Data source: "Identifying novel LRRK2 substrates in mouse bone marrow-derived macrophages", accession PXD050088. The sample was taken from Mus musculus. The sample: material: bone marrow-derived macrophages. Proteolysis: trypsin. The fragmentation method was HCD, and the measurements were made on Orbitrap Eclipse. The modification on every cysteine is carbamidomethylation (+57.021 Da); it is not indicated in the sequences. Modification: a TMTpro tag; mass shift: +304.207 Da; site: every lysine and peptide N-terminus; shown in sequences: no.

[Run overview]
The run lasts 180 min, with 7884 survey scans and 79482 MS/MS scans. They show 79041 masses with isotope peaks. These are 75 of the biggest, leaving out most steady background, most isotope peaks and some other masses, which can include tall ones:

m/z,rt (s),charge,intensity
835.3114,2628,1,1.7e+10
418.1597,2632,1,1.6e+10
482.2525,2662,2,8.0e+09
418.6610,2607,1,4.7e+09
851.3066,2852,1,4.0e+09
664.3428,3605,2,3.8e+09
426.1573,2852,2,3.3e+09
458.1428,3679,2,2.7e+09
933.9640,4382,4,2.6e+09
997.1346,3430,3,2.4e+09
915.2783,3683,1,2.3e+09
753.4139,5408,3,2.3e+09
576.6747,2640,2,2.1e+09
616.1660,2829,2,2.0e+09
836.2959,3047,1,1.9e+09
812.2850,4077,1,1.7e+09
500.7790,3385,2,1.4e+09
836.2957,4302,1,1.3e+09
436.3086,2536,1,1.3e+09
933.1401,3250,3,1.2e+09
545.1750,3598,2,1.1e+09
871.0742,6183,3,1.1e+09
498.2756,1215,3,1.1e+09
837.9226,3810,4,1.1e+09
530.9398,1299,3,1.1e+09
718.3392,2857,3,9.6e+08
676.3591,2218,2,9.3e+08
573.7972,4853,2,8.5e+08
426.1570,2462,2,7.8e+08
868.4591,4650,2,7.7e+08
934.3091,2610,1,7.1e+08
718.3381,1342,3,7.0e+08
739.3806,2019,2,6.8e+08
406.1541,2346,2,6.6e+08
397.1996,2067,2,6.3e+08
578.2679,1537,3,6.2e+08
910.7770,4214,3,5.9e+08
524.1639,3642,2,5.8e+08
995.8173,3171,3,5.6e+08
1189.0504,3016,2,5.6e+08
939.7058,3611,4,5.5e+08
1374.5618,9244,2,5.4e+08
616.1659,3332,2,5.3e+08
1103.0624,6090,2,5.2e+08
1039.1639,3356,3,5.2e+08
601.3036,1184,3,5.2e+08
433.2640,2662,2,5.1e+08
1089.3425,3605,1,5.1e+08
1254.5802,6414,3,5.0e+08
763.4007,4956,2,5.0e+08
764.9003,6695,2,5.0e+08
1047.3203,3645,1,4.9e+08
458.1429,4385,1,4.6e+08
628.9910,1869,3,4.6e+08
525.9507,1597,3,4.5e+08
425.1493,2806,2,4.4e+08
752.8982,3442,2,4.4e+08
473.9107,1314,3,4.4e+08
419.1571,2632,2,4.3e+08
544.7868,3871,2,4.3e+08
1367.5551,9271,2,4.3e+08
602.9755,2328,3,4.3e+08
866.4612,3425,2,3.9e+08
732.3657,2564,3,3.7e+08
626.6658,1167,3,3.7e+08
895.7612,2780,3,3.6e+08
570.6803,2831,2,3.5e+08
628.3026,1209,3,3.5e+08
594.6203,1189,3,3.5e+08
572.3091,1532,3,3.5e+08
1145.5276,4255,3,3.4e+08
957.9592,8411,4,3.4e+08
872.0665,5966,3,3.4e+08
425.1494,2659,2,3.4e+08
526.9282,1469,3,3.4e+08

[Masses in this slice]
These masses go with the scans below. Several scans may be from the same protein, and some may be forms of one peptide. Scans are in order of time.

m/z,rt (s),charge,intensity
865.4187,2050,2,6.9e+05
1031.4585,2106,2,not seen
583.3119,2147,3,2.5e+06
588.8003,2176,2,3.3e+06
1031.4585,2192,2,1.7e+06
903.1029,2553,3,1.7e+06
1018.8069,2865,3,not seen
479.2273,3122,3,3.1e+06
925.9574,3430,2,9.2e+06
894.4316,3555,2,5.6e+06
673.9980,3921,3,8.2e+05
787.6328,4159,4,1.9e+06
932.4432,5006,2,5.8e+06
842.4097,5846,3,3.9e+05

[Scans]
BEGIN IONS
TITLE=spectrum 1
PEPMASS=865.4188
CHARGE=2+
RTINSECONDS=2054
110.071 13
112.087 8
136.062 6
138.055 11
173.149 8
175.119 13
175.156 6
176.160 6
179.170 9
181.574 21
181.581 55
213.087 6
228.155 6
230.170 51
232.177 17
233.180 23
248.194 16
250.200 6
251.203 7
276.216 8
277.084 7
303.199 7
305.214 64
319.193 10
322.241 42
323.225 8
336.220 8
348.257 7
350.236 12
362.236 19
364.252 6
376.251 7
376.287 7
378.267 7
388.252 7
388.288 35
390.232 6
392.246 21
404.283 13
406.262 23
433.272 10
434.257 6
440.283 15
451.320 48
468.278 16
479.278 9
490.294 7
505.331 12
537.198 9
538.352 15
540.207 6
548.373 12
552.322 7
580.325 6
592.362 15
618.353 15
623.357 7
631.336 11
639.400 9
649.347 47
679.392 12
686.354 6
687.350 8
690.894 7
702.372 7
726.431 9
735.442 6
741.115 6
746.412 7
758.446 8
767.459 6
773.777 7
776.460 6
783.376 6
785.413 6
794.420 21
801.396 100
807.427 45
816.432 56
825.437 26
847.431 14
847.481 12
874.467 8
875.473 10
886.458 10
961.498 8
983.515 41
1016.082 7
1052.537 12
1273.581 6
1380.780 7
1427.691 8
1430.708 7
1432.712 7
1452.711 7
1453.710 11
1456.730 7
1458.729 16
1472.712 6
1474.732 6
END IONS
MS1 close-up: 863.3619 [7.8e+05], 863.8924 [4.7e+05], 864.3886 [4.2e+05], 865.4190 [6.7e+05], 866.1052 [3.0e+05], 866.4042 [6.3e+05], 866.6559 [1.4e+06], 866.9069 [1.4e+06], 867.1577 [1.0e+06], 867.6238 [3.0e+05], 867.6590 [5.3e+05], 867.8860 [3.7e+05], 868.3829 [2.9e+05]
Best candidate: SSTS(ph)PCSTSK (near certain)
Peak assignments:
m/z 451.32: y1
m/z 538.35: y2
m/z 639.40: y3
m/z 726.43: y4
m/z 886.46: y5
m/z 983.52: y6
m/z 392.25: b1
m/z 479.28: b2
m/z 580.33: b3
m/z 1052.54: y7-H3PO4
m/z 649.35: b4-H3PO4
m/z 364.25: a1
m/z 816.43: parent-H3PO4++
m/z 305.21: whole tag

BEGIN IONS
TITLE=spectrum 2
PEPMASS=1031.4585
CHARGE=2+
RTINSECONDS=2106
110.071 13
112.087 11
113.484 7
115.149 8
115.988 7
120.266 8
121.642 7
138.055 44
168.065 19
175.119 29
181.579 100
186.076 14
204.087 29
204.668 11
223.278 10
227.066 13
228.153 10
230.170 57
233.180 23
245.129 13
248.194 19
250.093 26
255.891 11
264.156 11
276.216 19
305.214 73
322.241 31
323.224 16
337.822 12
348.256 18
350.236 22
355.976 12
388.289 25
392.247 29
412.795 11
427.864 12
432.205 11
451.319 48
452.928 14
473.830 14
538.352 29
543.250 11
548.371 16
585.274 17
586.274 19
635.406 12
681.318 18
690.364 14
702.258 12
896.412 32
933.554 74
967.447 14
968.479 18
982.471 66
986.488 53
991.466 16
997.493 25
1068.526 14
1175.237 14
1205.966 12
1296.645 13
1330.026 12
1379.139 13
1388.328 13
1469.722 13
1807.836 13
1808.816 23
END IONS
Best candidate: SECSQAS(ph)CTESK (toss-up) / SECSQASCT(ph)ESK (toss-up)
The peaks do not settle the modification site.
Peak assignments (first sequence):
m/z 451.32: y1
m/z 538.35: y2
m/z 392.25: b1
m/z 681.32: b3
m/z 896.41: b5
m/z 967.45: b6
m/z 997.49: y6-H3PO4
m/z 1068.53: y7-H3PO4
m/z 982.47: parent-H3PO4++
m/z 305.21: whole tag

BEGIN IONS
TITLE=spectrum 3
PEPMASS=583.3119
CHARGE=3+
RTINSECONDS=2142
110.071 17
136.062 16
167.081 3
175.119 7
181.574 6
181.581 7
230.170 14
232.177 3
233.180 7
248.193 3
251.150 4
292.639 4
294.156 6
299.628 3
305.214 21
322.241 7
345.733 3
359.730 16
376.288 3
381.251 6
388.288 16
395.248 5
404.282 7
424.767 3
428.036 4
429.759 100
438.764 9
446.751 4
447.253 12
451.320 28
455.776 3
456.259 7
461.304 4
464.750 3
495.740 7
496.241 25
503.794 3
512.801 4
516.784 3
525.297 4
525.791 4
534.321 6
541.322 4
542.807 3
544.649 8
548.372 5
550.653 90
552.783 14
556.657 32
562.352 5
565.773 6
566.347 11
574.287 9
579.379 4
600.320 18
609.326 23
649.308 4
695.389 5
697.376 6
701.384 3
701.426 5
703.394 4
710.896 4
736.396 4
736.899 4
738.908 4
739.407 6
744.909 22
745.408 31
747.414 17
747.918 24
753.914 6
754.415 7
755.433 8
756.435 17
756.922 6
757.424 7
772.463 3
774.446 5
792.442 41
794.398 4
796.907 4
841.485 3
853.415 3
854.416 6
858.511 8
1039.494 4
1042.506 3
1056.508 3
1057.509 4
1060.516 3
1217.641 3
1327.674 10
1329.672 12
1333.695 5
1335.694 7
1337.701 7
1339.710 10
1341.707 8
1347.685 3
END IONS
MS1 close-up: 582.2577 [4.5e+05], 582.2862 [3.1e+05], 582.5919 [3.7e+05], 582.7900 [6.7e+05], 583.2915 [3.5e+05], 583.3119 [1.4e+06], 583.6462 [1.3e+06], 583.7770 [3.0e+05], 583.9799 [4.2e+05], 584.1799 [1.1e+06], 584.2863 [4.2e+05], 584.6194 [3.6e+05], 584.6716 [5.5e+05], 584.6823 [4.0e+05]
Best candidate: VGTRAS(ph)PEDK (near certain)
Peak assignments:
m/z 451.32: y1
m/z 566.35: y2
m/z 695.39: y3
m/z 792.44: y4
m/z 404.28: b1
m/z 461.30: b2
m/z 562.35: b3
m/z 359.73: b4++
m/z 395.25: b5++
m/z 649.31: b9++
m/z 701.43: b4-NH3
m/z 772.46: b5-NH3
m/z 858.51: b6-H3PO4
m/z 429.76: b6-H3PO4++
m/z 542.81: b8-H3PO4++
m/z 600.32: b9-H3PO4++
m/z 376.29: a1
m/z 550.65: parent-H3PO4+++
m/z 305.21: whole tag

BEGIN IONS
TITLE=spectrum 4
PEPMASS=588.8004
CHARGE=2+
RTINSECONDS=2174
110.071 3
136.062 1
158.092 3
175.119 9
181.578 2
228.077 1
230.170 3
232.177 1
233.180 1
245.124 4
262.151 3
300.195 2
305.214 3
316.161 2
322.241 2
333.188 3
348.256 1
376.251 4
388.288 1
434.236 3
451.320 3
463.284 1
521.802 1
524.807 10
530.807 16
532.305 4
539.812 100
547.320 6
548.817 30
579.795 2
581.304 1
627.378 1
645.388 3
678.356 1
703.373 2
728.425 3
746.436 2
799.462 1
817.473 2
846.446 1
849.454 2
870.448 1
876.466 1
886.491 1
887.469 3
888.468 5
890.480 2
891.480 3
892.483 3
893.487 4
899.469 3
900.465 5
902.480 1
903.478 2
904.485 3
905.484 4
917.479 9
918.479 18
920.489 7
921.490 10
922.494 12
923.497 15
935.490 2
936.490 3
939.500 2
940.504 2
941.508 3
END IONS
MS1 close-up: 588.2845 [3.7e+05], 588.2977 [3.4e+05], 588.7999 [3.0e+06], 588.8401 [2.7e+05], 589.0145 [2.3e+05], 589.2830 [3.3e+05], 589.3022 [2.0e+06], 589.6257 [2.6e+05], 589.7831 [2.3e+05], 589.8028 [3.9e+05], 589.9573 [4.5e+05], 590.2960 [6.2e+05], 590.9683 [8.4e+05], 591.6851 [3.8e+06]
Best candidate: ASS(ph)LTASR (near certain)
Peak assignments:
m/z 175.12: y1
m/z 262.15: y2
m/z 333.19: y3
m/z 434.24: y4
m/z 547.32: y5
m/z 376.25: b1
m/z 463.28: b2
m/z 158.09: y1-NH3
m/z 245.12: y2-NH3
m/z 316.16: y3-NH3
m/z 703.37: y7-H3PO4
m/z 532.31: b3-H3PO4
m/z 645.39: b4-H3PO4
m/z 746.44: b5-H3PO4
m/z 817.47: b6-H3PO4
m/z 348.26: a1
m/z 539.81: parent-H3PO4++
m/z 579.80: parent-H2O++
m/z 305.21: whole tag

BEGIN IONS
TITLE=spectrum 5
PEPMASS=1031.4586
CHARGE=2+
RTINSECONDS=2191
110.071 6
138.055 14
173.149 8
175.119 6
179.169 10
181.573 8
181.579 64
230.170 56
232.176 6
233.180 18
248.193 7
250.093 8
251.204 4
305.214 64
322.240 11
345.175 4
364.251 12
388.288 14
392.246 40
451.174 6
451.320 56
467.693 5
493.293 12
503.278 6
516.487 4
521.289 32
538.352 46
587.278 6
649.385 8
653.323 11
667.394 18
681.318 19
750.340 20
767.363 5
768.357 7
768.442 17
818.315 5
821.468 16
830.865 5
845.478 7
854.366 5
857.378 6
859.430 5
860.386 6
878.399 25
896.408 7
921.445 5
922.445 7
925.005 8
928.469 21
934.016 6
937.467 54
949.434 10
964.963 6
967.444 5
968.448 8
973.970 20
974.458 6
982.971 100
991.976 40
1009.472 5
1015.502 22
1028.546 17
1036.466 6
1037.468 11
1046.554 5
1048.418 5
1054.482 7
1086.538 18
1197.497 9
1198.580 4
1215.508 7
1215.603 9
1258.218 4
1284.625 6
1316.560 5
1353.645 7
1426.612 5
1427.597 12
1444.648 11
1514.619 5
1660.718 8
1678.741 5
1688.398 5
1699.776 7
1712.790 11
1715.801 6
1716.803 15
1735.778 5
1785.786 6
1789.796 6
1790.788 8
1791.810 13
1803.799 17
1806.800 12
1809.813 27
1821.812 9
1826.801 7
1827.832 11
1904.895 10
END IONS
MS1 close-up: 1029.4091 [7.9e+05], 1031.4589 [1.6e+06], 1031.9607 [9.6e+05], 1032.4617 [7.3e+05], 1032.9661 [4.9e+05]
Best candidate: SECS(ph)QASCTESK (very likely) / SECSQAS(ph)CTESK (long shot)
The peaks do not settle the modification site.
Peak assignments (first sequence):
m/z 451.32: y1
m/z 538.35: y2
m/z 667.39: y3
m/z 768.44: y4
m/z 928.47: y5
m/z 1015.50: y6
m/z 1086.54: y7
m/z 392.25: b1
m/z 521.29: b2
m/z 681.32: b3
m/z 649.39: y3-H2O
m/z 503.28: b2-H2O
m/z 750.34: b4-H3PO4
m/z 878.40: b5-H3PO4
m/z 949.43: b6-H3PO4
m/z 1036.47: b7-H3PO4
m/z 364.25: a1
m/z 493.29: a2
m/z 653.32: a3
m/z 305.21: whole tag

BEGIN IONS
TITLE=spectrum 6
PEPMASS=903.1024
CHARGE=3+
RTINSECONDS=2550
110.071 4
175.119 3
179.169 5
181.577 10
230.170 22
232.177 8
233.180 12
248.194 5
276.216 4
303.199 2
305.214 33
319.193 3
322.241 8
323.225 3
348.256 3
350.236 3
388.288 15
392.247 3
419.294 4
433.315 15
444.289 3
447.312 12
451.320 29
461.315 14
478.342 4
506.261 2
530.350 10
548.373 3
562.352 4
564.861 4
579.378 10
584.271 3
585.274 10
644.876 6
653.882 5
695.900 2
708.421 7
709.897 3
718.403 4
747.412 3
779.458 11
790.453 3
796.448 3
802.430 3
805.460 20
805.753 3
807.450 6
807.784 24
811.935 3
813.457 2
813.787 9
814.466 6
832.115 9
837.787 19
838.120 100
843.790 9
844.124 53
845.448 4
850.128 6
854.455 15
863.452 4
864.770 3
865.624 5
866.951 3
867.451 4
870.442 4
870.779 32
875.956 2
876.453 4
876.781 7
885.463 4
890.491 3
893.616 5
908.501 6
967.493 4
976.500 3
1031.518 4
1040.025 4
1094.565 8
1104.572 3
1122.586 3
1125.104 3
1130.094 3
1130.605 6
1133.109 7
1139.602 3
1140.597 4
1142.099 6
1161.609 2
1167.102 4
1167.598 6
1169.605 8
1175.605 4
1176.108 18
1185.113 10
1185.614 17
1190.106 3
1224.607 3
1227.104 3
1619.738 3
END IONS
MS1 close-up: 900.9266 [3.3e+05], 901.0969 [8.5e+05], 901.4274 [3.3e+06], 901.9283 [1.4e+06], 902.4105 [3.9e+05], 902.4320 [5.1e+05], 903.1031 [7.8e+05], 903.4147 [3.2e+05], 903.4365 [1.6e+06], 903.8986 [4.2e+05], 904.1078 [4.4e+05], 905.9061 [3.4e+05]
Best candidate: RKPS(ph)CS(ph)EGEEAEQK (near certain)
Peak assignments:
m/z 451.32: y1
m/z 579.38: y2
m/z 708.42: y3
m/z 779.46: y4
m/z 908.50: y5
m/z 1094.57: y7
m/z 461.32: b1
m/z 893.62: b2
m/z 447.31: b2++
m/z 562.35: y2-NH3
m/z 890.49: y5-H2O
m/z 530.35: b4-H3PO4++
m/z 865.62: a2
m/z 870.44: parent-H3PO4+++
m/z 305.21: whole tag

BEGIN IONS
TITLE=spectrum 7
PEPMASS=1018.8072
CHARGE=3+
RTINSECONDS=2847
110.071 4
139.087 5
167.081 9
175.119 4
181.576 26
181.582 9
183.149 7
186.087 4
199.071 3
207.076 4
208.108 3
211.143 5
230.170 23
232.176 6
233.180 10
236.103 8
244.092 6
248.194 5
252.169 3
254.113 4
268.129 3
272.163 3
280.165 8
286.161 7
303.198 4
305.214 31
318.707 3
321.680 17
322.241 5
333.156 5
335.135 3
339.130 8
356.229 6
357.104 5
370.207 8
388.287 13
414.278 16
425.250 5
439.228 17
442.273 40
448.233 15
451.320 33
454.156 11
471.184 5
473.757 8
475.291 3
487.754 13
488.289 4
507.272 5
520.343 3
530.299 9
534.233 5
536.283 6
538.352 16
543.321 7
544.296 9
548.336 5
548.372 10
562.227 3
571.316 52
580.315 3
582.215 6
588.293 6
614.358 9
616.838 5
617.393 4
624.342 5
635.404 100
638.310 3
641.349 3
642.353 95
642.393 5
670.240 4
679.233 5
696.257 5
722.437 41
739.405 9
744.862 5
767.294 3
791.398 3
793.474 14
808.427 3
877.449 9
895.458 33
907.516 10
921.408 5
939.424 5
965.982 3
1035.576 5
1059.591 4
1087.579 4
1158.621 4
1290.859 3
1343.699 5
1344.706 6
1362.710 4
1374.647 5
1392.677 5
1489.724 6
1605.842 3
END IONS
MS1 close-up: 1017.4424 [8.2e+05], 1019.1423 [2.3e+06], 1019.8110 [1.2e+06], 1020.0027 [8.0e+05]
Best candidate: HEAPSS(ph)PLSGQPCGDDQNASPSK (very likely) / HEAPS(ph)SPLSGQPCGDDQNASPSK (long shot)
The peaks do not settle the modification site.
Peak assignments (first sequence):
m/z 451.32: y1
m/z 538.35: y2
m/z 635.40: y3
m/z 722.44: y4
m/z 793.47: y5
m/z 907.52: y6
m/z 1035.58: y7
m/z 442.27: b1
m/z 571.32: b2
m/z 286.16: b2++
m/z 642.35: b3
m/z 321.68: b3++
m/z 739.41: b4
m/z 370.21: b4++
m/z 520.34: y2-H2O
m/z 617.39: y3-H2O
m/z 624.34: b3-H2O
m/z 808.43: b5-H2O
m/z 895.46: b6-H3PO4
m/z 448.23: b6-H3PO4++
m/z 414.28: a1
m/z 543.32: a2
m/z 614.36: a3
m/z 183.15: internal PL-CO
m/z 186.09: internal GQ
m/z 211.14: internal PL
m/z 244.09: internal DQ
m/z 562.23: internal PSS(ph)PL
m/z 110.07: Imm-H
m/z 305.21: whole tag

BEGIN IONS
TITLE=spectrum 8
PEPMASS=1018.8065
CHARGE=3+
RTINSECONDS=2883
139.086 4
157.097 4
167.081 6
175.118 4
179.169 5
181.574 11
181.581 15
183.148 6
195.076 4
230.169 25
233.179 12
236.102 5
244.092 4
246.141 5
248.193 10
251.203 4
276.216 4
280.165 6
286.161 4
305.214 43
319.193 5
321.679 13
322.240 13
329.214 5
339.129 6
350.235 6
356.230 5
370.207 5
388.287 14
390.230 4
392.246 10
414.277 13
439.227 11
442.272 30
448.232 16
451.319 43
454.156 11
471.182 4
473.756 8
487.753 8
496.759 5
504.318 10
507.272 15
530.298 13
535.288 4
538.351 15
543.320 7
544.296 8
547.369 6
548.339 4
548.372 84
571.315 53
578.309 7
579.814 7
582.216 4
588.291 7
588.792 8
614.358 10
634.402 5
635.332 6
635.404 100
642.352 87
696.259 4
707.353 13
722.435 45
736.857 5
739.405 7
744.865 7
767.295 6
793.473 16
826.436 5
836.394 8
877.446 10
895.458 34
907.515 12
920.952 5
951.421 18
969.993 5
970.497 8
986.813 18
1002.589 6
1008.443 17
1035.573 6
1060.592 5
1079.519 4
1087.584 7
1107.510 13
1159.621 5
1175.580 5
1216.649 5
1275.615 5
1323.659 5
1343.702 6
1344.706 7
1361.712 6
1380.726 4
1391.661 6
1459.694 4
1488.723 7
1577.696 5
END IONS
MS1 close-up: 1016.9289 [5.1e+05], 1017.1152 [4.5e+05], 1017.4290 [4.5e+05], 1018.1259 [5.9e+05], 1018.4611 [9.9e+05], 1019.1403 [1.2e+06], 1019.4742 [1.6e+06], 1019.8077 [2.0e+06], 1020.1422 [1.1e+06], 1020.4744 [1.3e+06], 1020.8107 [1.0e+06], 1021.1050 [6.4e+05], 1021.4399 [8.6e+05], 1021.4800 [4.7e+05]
The same precursor as scan 7. Recurring here: that scan's b4++, y1, y2, y3, y4, y5, y6 and y7.
Best candidate: HEAPSS(ph)PLSGQPCGDDQNASPSK (near certain)
Peak assignments:
m/z 451.32: y1
m/z 538.35: y2
m/z 635.40: y3
m/z 722.44: y4
m/z 793.47: y5
m/z 907.52: y6
m/z 1035.57: y7
m/z 442.27: b1
m/z 571.32: b2
m/z 286.16: b2++
m/z 642.35: b3
m/z 321.68: b3++
m/z 739.41: b4
m/z 370.21: b4++
m/z 826.44: b5
m/z 895.46: b6-H3PO4
m/z 448.23: b6-H3PO4++
m/z 496.76: b7-H3PO4++
m/z 414.28: a1
m/z 543.32: a2
m/z 614.36: a3
m/z 244.09: internal DQ
m/z 305.21: whole tag

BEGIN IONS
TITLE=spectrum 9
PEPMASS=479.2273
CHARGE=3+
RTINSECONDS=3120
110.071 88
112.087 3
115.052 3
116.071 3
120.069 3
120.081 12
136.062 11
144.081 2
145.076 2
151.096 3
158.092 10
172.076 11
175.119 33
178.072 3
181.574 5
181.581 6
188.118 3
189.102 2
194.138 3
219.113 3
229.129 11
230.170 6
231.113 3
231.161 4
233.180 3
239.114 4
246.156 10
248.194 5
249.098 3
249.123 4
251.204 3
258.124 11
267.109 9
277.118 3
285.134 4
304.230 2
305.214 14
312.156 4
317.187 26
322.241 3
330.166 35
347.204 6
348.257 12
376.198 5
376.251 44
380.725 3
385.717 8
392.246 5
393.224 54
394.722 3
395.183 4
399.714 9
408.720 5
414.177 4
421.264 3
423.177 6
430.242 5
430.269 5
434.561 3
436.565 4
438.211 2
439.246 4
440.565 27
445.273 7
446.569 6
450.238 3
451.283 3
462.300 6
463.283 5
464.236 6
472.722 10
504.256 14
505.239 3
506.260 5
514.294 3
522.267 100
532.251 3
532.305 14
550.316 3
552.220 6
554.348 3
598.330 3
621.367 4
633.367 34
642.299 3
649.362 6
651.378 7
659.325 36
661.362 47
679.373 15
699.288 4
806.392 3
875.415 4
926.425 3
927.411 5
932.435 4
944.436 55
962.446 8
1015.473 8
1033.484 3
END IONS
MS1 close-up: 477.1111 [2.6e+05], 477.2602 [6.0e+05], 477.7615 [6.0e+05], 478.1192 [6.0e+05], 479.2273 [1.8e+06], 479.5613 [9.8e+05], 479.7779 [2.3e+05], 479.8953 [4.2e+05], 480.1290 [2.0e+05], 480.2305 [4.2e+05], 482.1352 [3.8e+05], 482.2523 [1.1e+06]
Best candidate: ASS(ph)FHEFAR (near certain)
Peak assignments:
m/z 175.12: y1
m/z 246.16: y2
m/z 393.22: y3
m/z 522.27: y4
m/z 659.33: y5
m/z 330.17: y5++
m/z 806.39: y6
m/z 376.25: b1
m/z 463.28: b2
m/z 158.09: y1-NH3
m/z 229.13: y2-NH3
m/z 376.20: y3-NH3
m/z 504.26: y4-H2O
m/z 505.24: y4-NH3
m/z 642.30: y5-NH3
m/z 875.42: y7-H3PO4
m/z 438.21: y7-H3PO4++
m/z 962.45: y8-H3PO4
m/z 445.27: b2-H2O
m/z 532.31: b3-H3PO4
m/z 679.37: b4-H3PO4
m/z 408.72: b5-H3PO4++
m/z 348.26: a1
m/z 446.57: parent-H3PO4+++
m/z 219.11: internal FA
m/z 239.11: internal HE-CO
m/z 249.10: internal HE-H2O
m/z 249.12: internal EF-CO
m/z 267.11: internal HE
m/z 277.12: internal EF
m/z 285.13: internal FH
m/z 414.18: internal FHE
m/z 110.07: Imm-H
m/z 112.09: Imm-R-NH3
m/z 120.08: Imm-F
m/z 305.21: whole tag

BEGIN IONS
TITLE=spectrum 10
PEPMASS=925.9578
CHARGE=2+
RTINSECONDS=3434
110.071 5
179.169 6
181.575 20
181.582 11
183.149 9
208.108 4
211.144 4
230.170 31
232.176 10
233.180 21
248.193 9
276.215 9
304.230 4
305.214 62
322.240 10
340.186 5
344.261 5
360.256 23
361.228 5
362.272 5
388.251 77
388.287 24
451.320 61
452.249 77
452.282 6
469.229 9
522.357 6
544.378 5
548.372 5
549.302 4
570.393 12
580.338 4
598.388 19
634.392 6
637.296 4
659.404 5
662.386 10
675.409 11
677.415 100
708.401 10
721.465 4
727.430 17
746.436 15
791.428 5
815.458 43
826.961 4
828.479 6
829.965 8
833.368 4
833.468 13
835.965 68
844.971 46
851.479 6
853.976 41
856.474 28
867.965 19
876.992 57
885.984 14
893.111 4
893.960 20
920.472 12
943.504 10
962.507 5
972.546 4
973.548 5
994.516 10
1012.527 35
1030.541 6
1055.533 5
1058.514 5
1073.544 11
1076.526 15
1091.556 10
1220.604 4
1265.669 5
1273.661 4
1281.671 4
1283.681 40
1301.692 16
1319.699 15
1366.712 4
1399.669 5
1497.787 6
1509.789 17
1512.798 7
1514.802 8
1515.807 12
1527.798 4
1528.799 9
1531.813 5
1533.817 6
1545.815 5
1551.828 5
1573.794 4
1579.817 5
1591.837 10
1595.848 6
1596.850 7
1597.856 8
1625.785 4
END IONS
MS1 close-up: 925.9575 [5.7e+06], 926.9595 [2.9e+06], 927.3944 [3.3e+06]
Best candidate: M(ox)PIEESS(ph)PEK (very likely)
Peak assignments:
m/z 451.32: y1
m/z 677.42: y3
m/z 1399.67: y9
m/z 452.25: b1
m/z 549.30: b2
m/z 662.39: b3
m/z 791.43: b4
m/z 920.47: b5
m/z 659.40: y3-H2O
m/z 746.44: y4-H3PO4
m/z 833.47: y5-H3PO4
m/z 962.51: y6-H3PO4
m/z 1091.56: y7-H3PO4
m/z 1301.69: y9-H3PO4
m/z 598.39: b3-CH4SO
m/z 727.43: b4-CH4SO
m/z 856.47: b5-CH4SO
m/z 943.50: b6-CH4SO
m/z 1076.53: b7-H3PO4
m/z 634.39: a3
m/z 893.96: parent-CH4SO++
m/z 340.19: internal PIE
m/z 469.23: internal PIEE
m/z 305.21: whole tag

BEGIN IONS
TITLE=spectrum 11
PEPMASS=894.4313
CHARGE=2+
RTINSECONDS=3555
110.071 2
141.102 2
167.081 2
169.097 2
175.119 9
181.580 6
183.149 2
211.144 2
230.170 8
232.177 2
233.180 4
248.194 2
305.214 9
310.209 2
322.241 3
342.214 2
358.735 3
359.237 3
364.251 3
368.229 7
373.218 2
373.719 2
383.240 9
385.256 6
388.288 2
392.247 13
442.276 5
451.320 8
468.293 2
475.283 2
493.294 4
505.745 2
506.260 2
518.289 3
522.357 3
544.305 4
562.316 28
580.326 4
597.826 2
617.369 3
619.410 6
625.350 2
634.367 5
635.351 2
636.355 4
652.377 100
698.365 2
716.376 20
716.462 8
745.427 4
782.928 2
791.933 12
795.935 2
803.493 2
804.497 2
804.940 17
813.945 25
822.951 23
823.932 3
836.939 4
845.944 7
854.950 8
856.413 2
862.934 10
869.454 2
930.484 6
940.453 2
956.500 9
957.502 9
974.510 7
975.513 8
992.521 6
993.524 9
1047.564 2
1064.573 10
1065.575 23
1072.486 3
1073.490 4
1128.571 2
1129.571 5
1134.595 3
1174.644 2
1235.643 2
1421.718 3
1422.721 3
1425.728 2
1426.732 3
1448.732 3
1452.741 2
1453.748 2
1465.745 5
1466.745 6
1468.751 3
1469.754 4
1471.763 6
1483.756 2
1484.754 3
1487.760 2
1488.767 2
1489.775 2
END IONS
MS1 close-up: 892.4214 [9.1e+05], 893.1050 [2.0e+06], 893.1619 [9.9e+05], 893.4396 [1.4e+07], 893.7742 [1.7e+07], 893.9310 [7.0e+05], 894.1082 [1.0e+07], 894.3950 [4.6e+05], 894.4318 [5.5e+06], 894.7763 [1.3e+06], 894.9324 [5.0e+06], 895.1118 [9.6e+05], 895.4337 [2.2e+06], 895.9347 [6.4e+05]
Best candidate: STS(ph)PVTDPSM(ox)PIR (near certain)
Peak assignments:
m/z 175.12: y1
m/z 385.26: y3
m/z 716.38: y6
m/z 1128.57: y10
m/z 392.25: b1
m/z 493.29: b2
m/z 856.41: b5
m/z 1072.49: b7
m/z 368.23: y3-NH3
m/z 468.29: y4-CH4SO
m/z 652.38: y6-CH4SO
m/z 698.37: y6-H2O
m/z 1064.57: y10-CH4SO
m/z 475.28: b2-H2O
m/z 562.32: b3-H3PO4
m/z 974.51: b7-H3PO4
m/z 364.25: a1
m/z 305.21: whole tag
m/z 975.51: b7-H3PO4 iso1
m/z 1073.49: b7 iso1

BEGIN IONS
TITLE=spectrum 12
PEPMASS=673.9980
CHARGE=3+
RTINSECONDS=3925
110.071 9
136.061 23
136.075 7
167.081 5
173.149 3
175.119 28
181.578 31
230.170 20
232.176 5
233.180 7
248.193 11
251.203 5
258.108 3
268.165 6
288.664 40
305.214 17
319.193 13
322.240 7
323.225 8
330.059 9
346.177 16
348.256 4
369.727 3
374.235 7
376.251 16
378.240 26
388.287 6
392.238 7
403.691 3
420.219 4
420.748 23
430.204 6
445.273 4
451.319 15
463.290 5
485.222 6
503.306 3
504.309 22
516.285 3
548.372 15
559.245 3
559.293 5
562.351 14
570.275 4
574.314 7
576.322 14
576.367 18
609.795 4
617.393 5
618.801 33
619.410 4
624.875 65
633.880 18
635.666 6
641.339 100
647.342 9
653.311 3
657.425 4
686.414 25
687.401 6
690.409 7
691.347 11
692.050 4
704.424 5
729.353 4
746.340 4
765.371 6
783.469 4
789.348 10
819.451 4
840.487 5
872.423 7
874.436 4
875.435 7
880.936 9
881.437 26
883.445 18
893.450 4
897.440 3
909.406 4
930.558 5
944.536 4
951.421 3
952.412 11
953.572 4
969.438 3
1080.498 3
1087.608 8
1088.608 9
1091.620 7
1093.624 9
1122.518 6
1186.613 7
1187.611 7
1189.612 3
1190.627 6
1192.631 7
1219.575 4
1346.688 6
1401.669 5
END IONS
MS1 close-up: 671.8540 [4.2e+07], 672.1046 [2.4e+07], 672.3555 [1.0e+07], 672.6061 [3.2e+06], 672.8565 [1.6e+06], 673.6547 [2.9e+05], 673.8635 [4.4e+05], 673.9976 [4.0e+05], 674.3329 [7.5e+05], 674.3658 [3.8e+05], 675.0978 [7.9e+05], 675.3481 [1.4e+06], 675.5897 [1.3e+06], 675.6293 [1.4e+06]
Best candidate: AQLS(ph)PGLYDDSSARR (near certain)
Peak assignments:
m/z 175.12: y1
m/z 576.32: y5
m/z 288.66: y5++
m/z 691.35: y6
m/z 346.18: y6++
m/z 403.69: y7++
m/z 969.44: y8
m/z 485.22: y8++
m/z 570.28: y10++
m/z 618.80: y11++
m/z 376.25: b1
m/z 504.31: b2
m/z 617.39: b3
m/z 881.44: b5
m/z 559.29: y5-NH3
m/z 789.35: y7-NH3
m/z 951.42: y8-H2O
m/z 952.41: y8-NH3
m/z 1122.52: y10-NH3
m/z 1219.58: y11-NH3
m/z 609.80: y11-H2O++
m/z 653.31: y12-H3PO4++
m/z 686.41: b4-H3PO4
m/z 783.47: b5-H3PO4
m/z 840.49: b6-H3PO4
m/z 953.57: b7-H3PO4
m/z 1346.69: b10-H3PO4
m/z 348.26: a1
m/z 641.34: parent-H3PO4+++
m/z 268.17: internal PGL
m/z 136.08: Imm-Y
m/z 305.21: whole tag

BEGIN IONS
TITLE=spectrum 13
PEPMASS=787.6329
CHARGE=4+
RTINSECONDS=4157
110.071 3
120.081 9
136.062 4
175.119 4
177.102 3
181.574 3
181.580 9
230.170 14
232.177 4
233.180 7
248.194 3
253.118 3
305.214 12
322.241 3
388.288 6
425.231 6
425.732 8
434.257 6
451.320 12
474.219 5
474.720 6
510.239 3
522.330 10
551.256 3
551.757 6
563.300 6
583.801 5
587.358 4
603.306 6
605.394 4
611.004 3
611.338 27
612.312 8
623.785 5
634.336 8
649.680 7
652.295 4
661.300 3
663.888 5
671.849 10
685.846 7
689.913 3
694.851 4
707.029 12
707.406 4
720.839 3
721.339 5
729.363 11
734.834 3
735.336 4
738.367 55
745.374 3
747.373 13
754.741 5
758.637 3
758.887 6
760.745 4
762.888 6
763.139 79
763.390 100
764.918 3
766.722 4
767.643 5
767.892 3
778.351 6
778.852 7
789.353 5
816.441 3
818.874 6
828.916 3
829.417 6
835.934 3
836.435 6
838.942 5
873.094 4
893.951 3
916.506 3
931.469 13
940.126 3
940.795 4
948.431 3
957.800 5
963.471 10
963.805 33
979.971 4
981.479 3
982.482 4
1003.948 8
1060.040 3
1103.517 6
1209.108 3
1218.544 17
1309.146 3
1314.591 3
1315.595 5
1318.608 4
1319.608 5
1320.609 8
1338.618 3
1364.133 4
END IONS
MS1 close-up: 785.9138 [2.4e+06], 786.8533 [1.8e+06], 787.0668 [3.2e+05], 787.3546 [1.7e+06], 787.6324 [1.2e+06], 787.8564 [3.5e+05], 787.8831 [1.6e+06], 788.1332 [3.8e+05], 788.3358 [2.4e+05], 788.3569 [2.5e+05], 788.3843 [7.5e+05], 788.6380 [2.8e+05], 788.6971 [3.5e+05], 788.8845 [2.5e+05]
Best candidate: EEALS(ph)DGDDFRDSPADCKK (near certain)
Peak assignments:
m/z 451.32: y1
m/z 522.33: y3++
m/z 663.89: y6++
m/z 707.41: y7++
m/z 764.92: y8++
m/z 916.51: y10++
m/z 611.34: y10+++
m/z 649.68: y11+++
m/z 1060.04: y13++
m/z 707.03: y13+++
m/z 745.37: y14+++
m/z 434.26: b1
m/z 563.30: b2
m/z 634.34: b3
m/z 816.44: b5-H3PO4
m/z 931.47: b6-H3PO4
m/z 1103.52: b8-H3PO4
m/z 1218.54: b9-H3PO4
m/z 818.87: b12-H3PO4++
m/z 1003.95: b16-H3PO4++
m/z 763.14: parent-H3PO4++++
m/z 120.08: Imm-F
m/z 305.21: whole tag
m/z 763.39: parent-H3PO4++++ iso1

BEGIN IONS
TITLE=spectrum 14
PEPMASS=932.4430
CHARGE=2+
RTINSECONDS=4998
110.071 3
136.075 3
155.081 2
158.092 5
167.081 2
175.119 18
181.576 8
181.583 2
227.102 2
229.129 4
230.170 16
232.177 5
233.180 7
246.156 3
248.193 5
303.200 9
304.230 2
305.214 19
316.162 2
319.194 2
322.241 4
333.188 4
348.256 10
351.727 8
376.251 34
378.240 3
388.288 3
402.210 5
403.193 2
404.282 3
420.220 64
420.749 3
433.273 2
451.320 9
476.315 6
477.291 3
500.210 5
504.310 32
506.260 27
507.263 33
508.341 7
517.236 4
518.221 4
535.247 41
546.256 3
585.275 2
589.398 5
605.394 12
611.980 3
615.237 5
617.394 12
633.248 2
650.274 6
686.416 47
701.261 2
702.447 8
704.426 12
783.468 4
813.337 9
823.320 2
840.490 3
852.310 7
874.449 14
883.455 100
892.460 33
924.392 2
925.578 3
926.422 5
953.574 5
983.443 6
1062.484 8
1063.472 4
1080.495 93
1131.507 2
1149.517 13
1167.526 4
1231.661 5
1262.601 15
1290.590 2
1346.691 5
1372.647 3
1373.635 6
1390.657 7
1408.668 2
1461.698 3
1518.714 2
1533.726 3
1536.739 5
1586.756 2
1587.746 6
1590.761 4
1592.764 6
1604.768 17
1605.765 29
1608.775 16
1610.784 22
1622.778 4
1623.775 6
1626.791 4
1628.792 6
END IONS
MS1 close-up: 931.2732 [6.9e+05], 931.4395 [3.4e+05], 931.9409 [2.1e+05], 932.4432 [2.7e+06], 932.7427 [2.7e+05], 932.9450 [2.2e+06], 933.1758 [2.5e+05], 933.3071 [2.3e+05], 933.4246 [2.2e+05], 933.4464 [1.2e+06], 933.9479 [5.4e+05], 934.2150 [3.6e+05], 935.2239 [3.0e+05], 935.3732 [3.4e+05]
Compared with scan 12, the neutral mass is about 156.10 Da lighter. Shared peaks include scan 12's b1, b2, b3 and y1. Shifted by that mass: that scan's y5 to 420.22 (y4 here), y6 to 535.25 (y5 here), y8 to 813.34 (y7 here).
Best candidate: AQLS(ph)PGLYDDSSAR (near certain)
Peak assignments:
m/z 175.12: y1
m/z 246.16: y2
m/z 333.19: y3
m/z 420.22: y4
m/z 535.25: y5
m/z 650.27: y6
m/z 813.34: y7
m/z 926.42: y8
m/z 983.44: y9
m/z 1080.50: y10
m/z 376.25: b1
m/z 504.31: b2
m/z 617.39: b3
m/z 158.09: y1-NH3
m/z 229.13: y2-NH3
m/z 316.16: y3-NH3
m/z 402.21: y4-H2O
m/z 403.19: y4-NH3
m/z 517.24: y5-H2O
m/z 518.22: y5-NH3
m/z 633.25: y6-NH3
m/z 1062.48: y10-H2O
m/z 1063.47: y10-NH3
m/z 1149.52: y11-H3PO4
m/z 1262.60: y12-H3PO4
m/z 1390.66: y13-H3PO4
m/z 686.42: b4-H3PO4
m/z 783.47: b5-H3PO4
m/z 840.49: b6-H3PO4
m/z 953.57: b7-H3PO4
m/z 1231.66: b9-H3PO4
m/z 1346.69: b10-H3PO4
m/z 348.26: a1
m/z 476.32: a2
m/z 589.40: a3
m/z 883.46: parent-H3PO4++
m/z 155.08: internal PG
m/z 546.26: internal PGLYD
m/z 136.08: Imm-Y
m/z 305.21: whole tag

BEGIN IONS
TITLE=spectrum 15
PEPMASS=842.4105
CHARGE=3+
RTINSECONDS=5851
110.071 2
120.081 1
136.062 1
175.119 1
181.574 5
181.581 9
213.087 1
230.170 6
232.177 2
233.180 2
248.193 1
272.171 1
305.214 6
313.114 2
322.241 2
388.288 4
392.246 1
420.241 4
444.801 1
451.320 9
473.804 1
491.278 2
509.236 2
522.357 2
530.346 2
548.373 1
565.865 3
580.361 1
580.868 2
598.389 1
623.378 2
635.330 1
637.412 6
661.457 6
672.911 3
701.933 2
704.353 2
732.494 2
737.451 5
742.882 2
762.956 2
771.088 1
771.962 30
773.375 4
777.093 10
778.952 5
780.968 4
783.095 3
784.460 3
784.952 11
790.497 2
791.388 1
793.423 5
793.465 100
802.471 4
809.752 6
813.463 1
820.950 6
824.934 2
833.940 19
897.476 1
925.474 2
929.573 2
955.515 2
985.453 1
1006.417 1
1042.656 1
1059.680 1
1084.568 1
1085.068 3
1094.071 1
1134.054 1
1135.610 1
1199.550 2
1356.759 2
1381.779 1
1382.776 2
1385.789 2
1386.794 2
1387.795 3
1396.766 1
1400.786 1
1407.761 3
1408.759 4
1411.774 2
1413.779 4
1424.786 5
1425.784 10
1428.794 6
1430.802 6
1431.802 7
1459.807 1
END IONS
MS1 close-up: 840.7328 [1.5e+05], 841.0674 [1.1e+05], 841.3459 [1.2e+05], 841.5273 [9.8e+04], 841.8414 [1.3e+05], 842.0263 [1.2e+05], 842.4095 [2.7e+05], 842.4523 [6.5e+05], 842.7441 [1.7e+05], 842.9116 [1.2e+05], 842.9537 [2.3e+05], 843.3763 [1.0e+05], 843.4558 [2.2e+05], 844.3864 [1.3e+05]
Best candidate: DASGS(ph)S(ph)PDVDLERPLAK (very likely)
Peak assignments:
m/z 451.32: y1
m/z 522.36: y2
m/z 732.49: y4
m/z 444.80: y5++
m/z 565.87: y7++
m/z 623.38: y8++
m/z 672.91: y9++
m/z 778.95: y11++
m/z 420.24: b1
m/z 491.28: b2
m/z 635.33: b4
m/z 813.46: y12-H3PO4++
m/z 925.47: y14-H3PO4++
m/z 704.35: b5-H3PO4
m/z 392.25: a1
m/z 809.75: parent-H3PO4+++
m/z 305.21: whole tag

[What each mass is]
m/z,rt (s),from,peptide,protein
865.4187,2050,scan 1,SSTS(ph)PCSTSK,Ncor1
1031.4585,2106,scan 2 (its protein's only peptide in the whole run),SECSQAS(ph)CTESK (site uncertain),Morc3 (rests on one peptide)
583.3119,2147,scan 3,VGTRAS(ph)PEDK,Elf4
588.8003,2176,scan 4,ASS(ph)LTASR,Dnmbp
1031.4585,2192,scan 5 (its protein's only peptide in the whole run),SECS(ph)QASCTESK (site uncertain),Morc3 (rests on one peptide)
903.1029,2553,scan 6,RKPS(ph)CS(ph)EGEEAEQK,Xpc
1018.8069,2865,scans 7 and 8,HEAPSS(ph)PLSGQPCGDDQNASPSK,Ncor1
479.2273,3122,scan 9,ASS(ph)FHEFAR,Tbc1d22b
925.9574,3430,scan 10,M(ox)PIEESS(ph)PEK,Ncor1
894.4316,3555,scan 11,STS(ph)PVTDPSM(ox)PIR,Elf4
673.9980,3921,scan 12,AQLS(ph)PGLYDDSSARR,Ncor1
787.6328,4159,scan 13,EEALS(ph)DGDDFRDSPADCKK,Xpc
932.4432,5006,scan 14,AQLS(ph)PGLYDDSSAR,Ncor1
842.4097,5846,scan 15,DASGS(ph)S(ph)PDVDLERPLAK,Dnmbp

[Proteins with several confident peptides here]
- Scans 1, 7, 8, 10, 12 and 14: 5 peptides of Nuclear receptor corepressor 1 (Ncor1, Q60974). These scans cover residues 153-175, 1001-1010, 1201-1210 and 1478-1492 of its 2453 residues.
- Scans 3 and 11: 2 peptides of ETS-related transcription factor Elf-4 (Elf4, Q9Z2U4). These scans cover residues 185-197 and 333-342 of its 655 residues.
- Scans 4 and 15: 2 peptides of Dynamin-binding protein (Dnmbp, Q6TXD4). These scans cover residues 379-395 and 478-485 of its 1580 residues.
- Scans 6 and 13: 2 peptides of DNA repair protein complementing XP-C cells homolog (Xpc, P51612). These scans cover residues 89-107 and 392-405 of its 930 residues.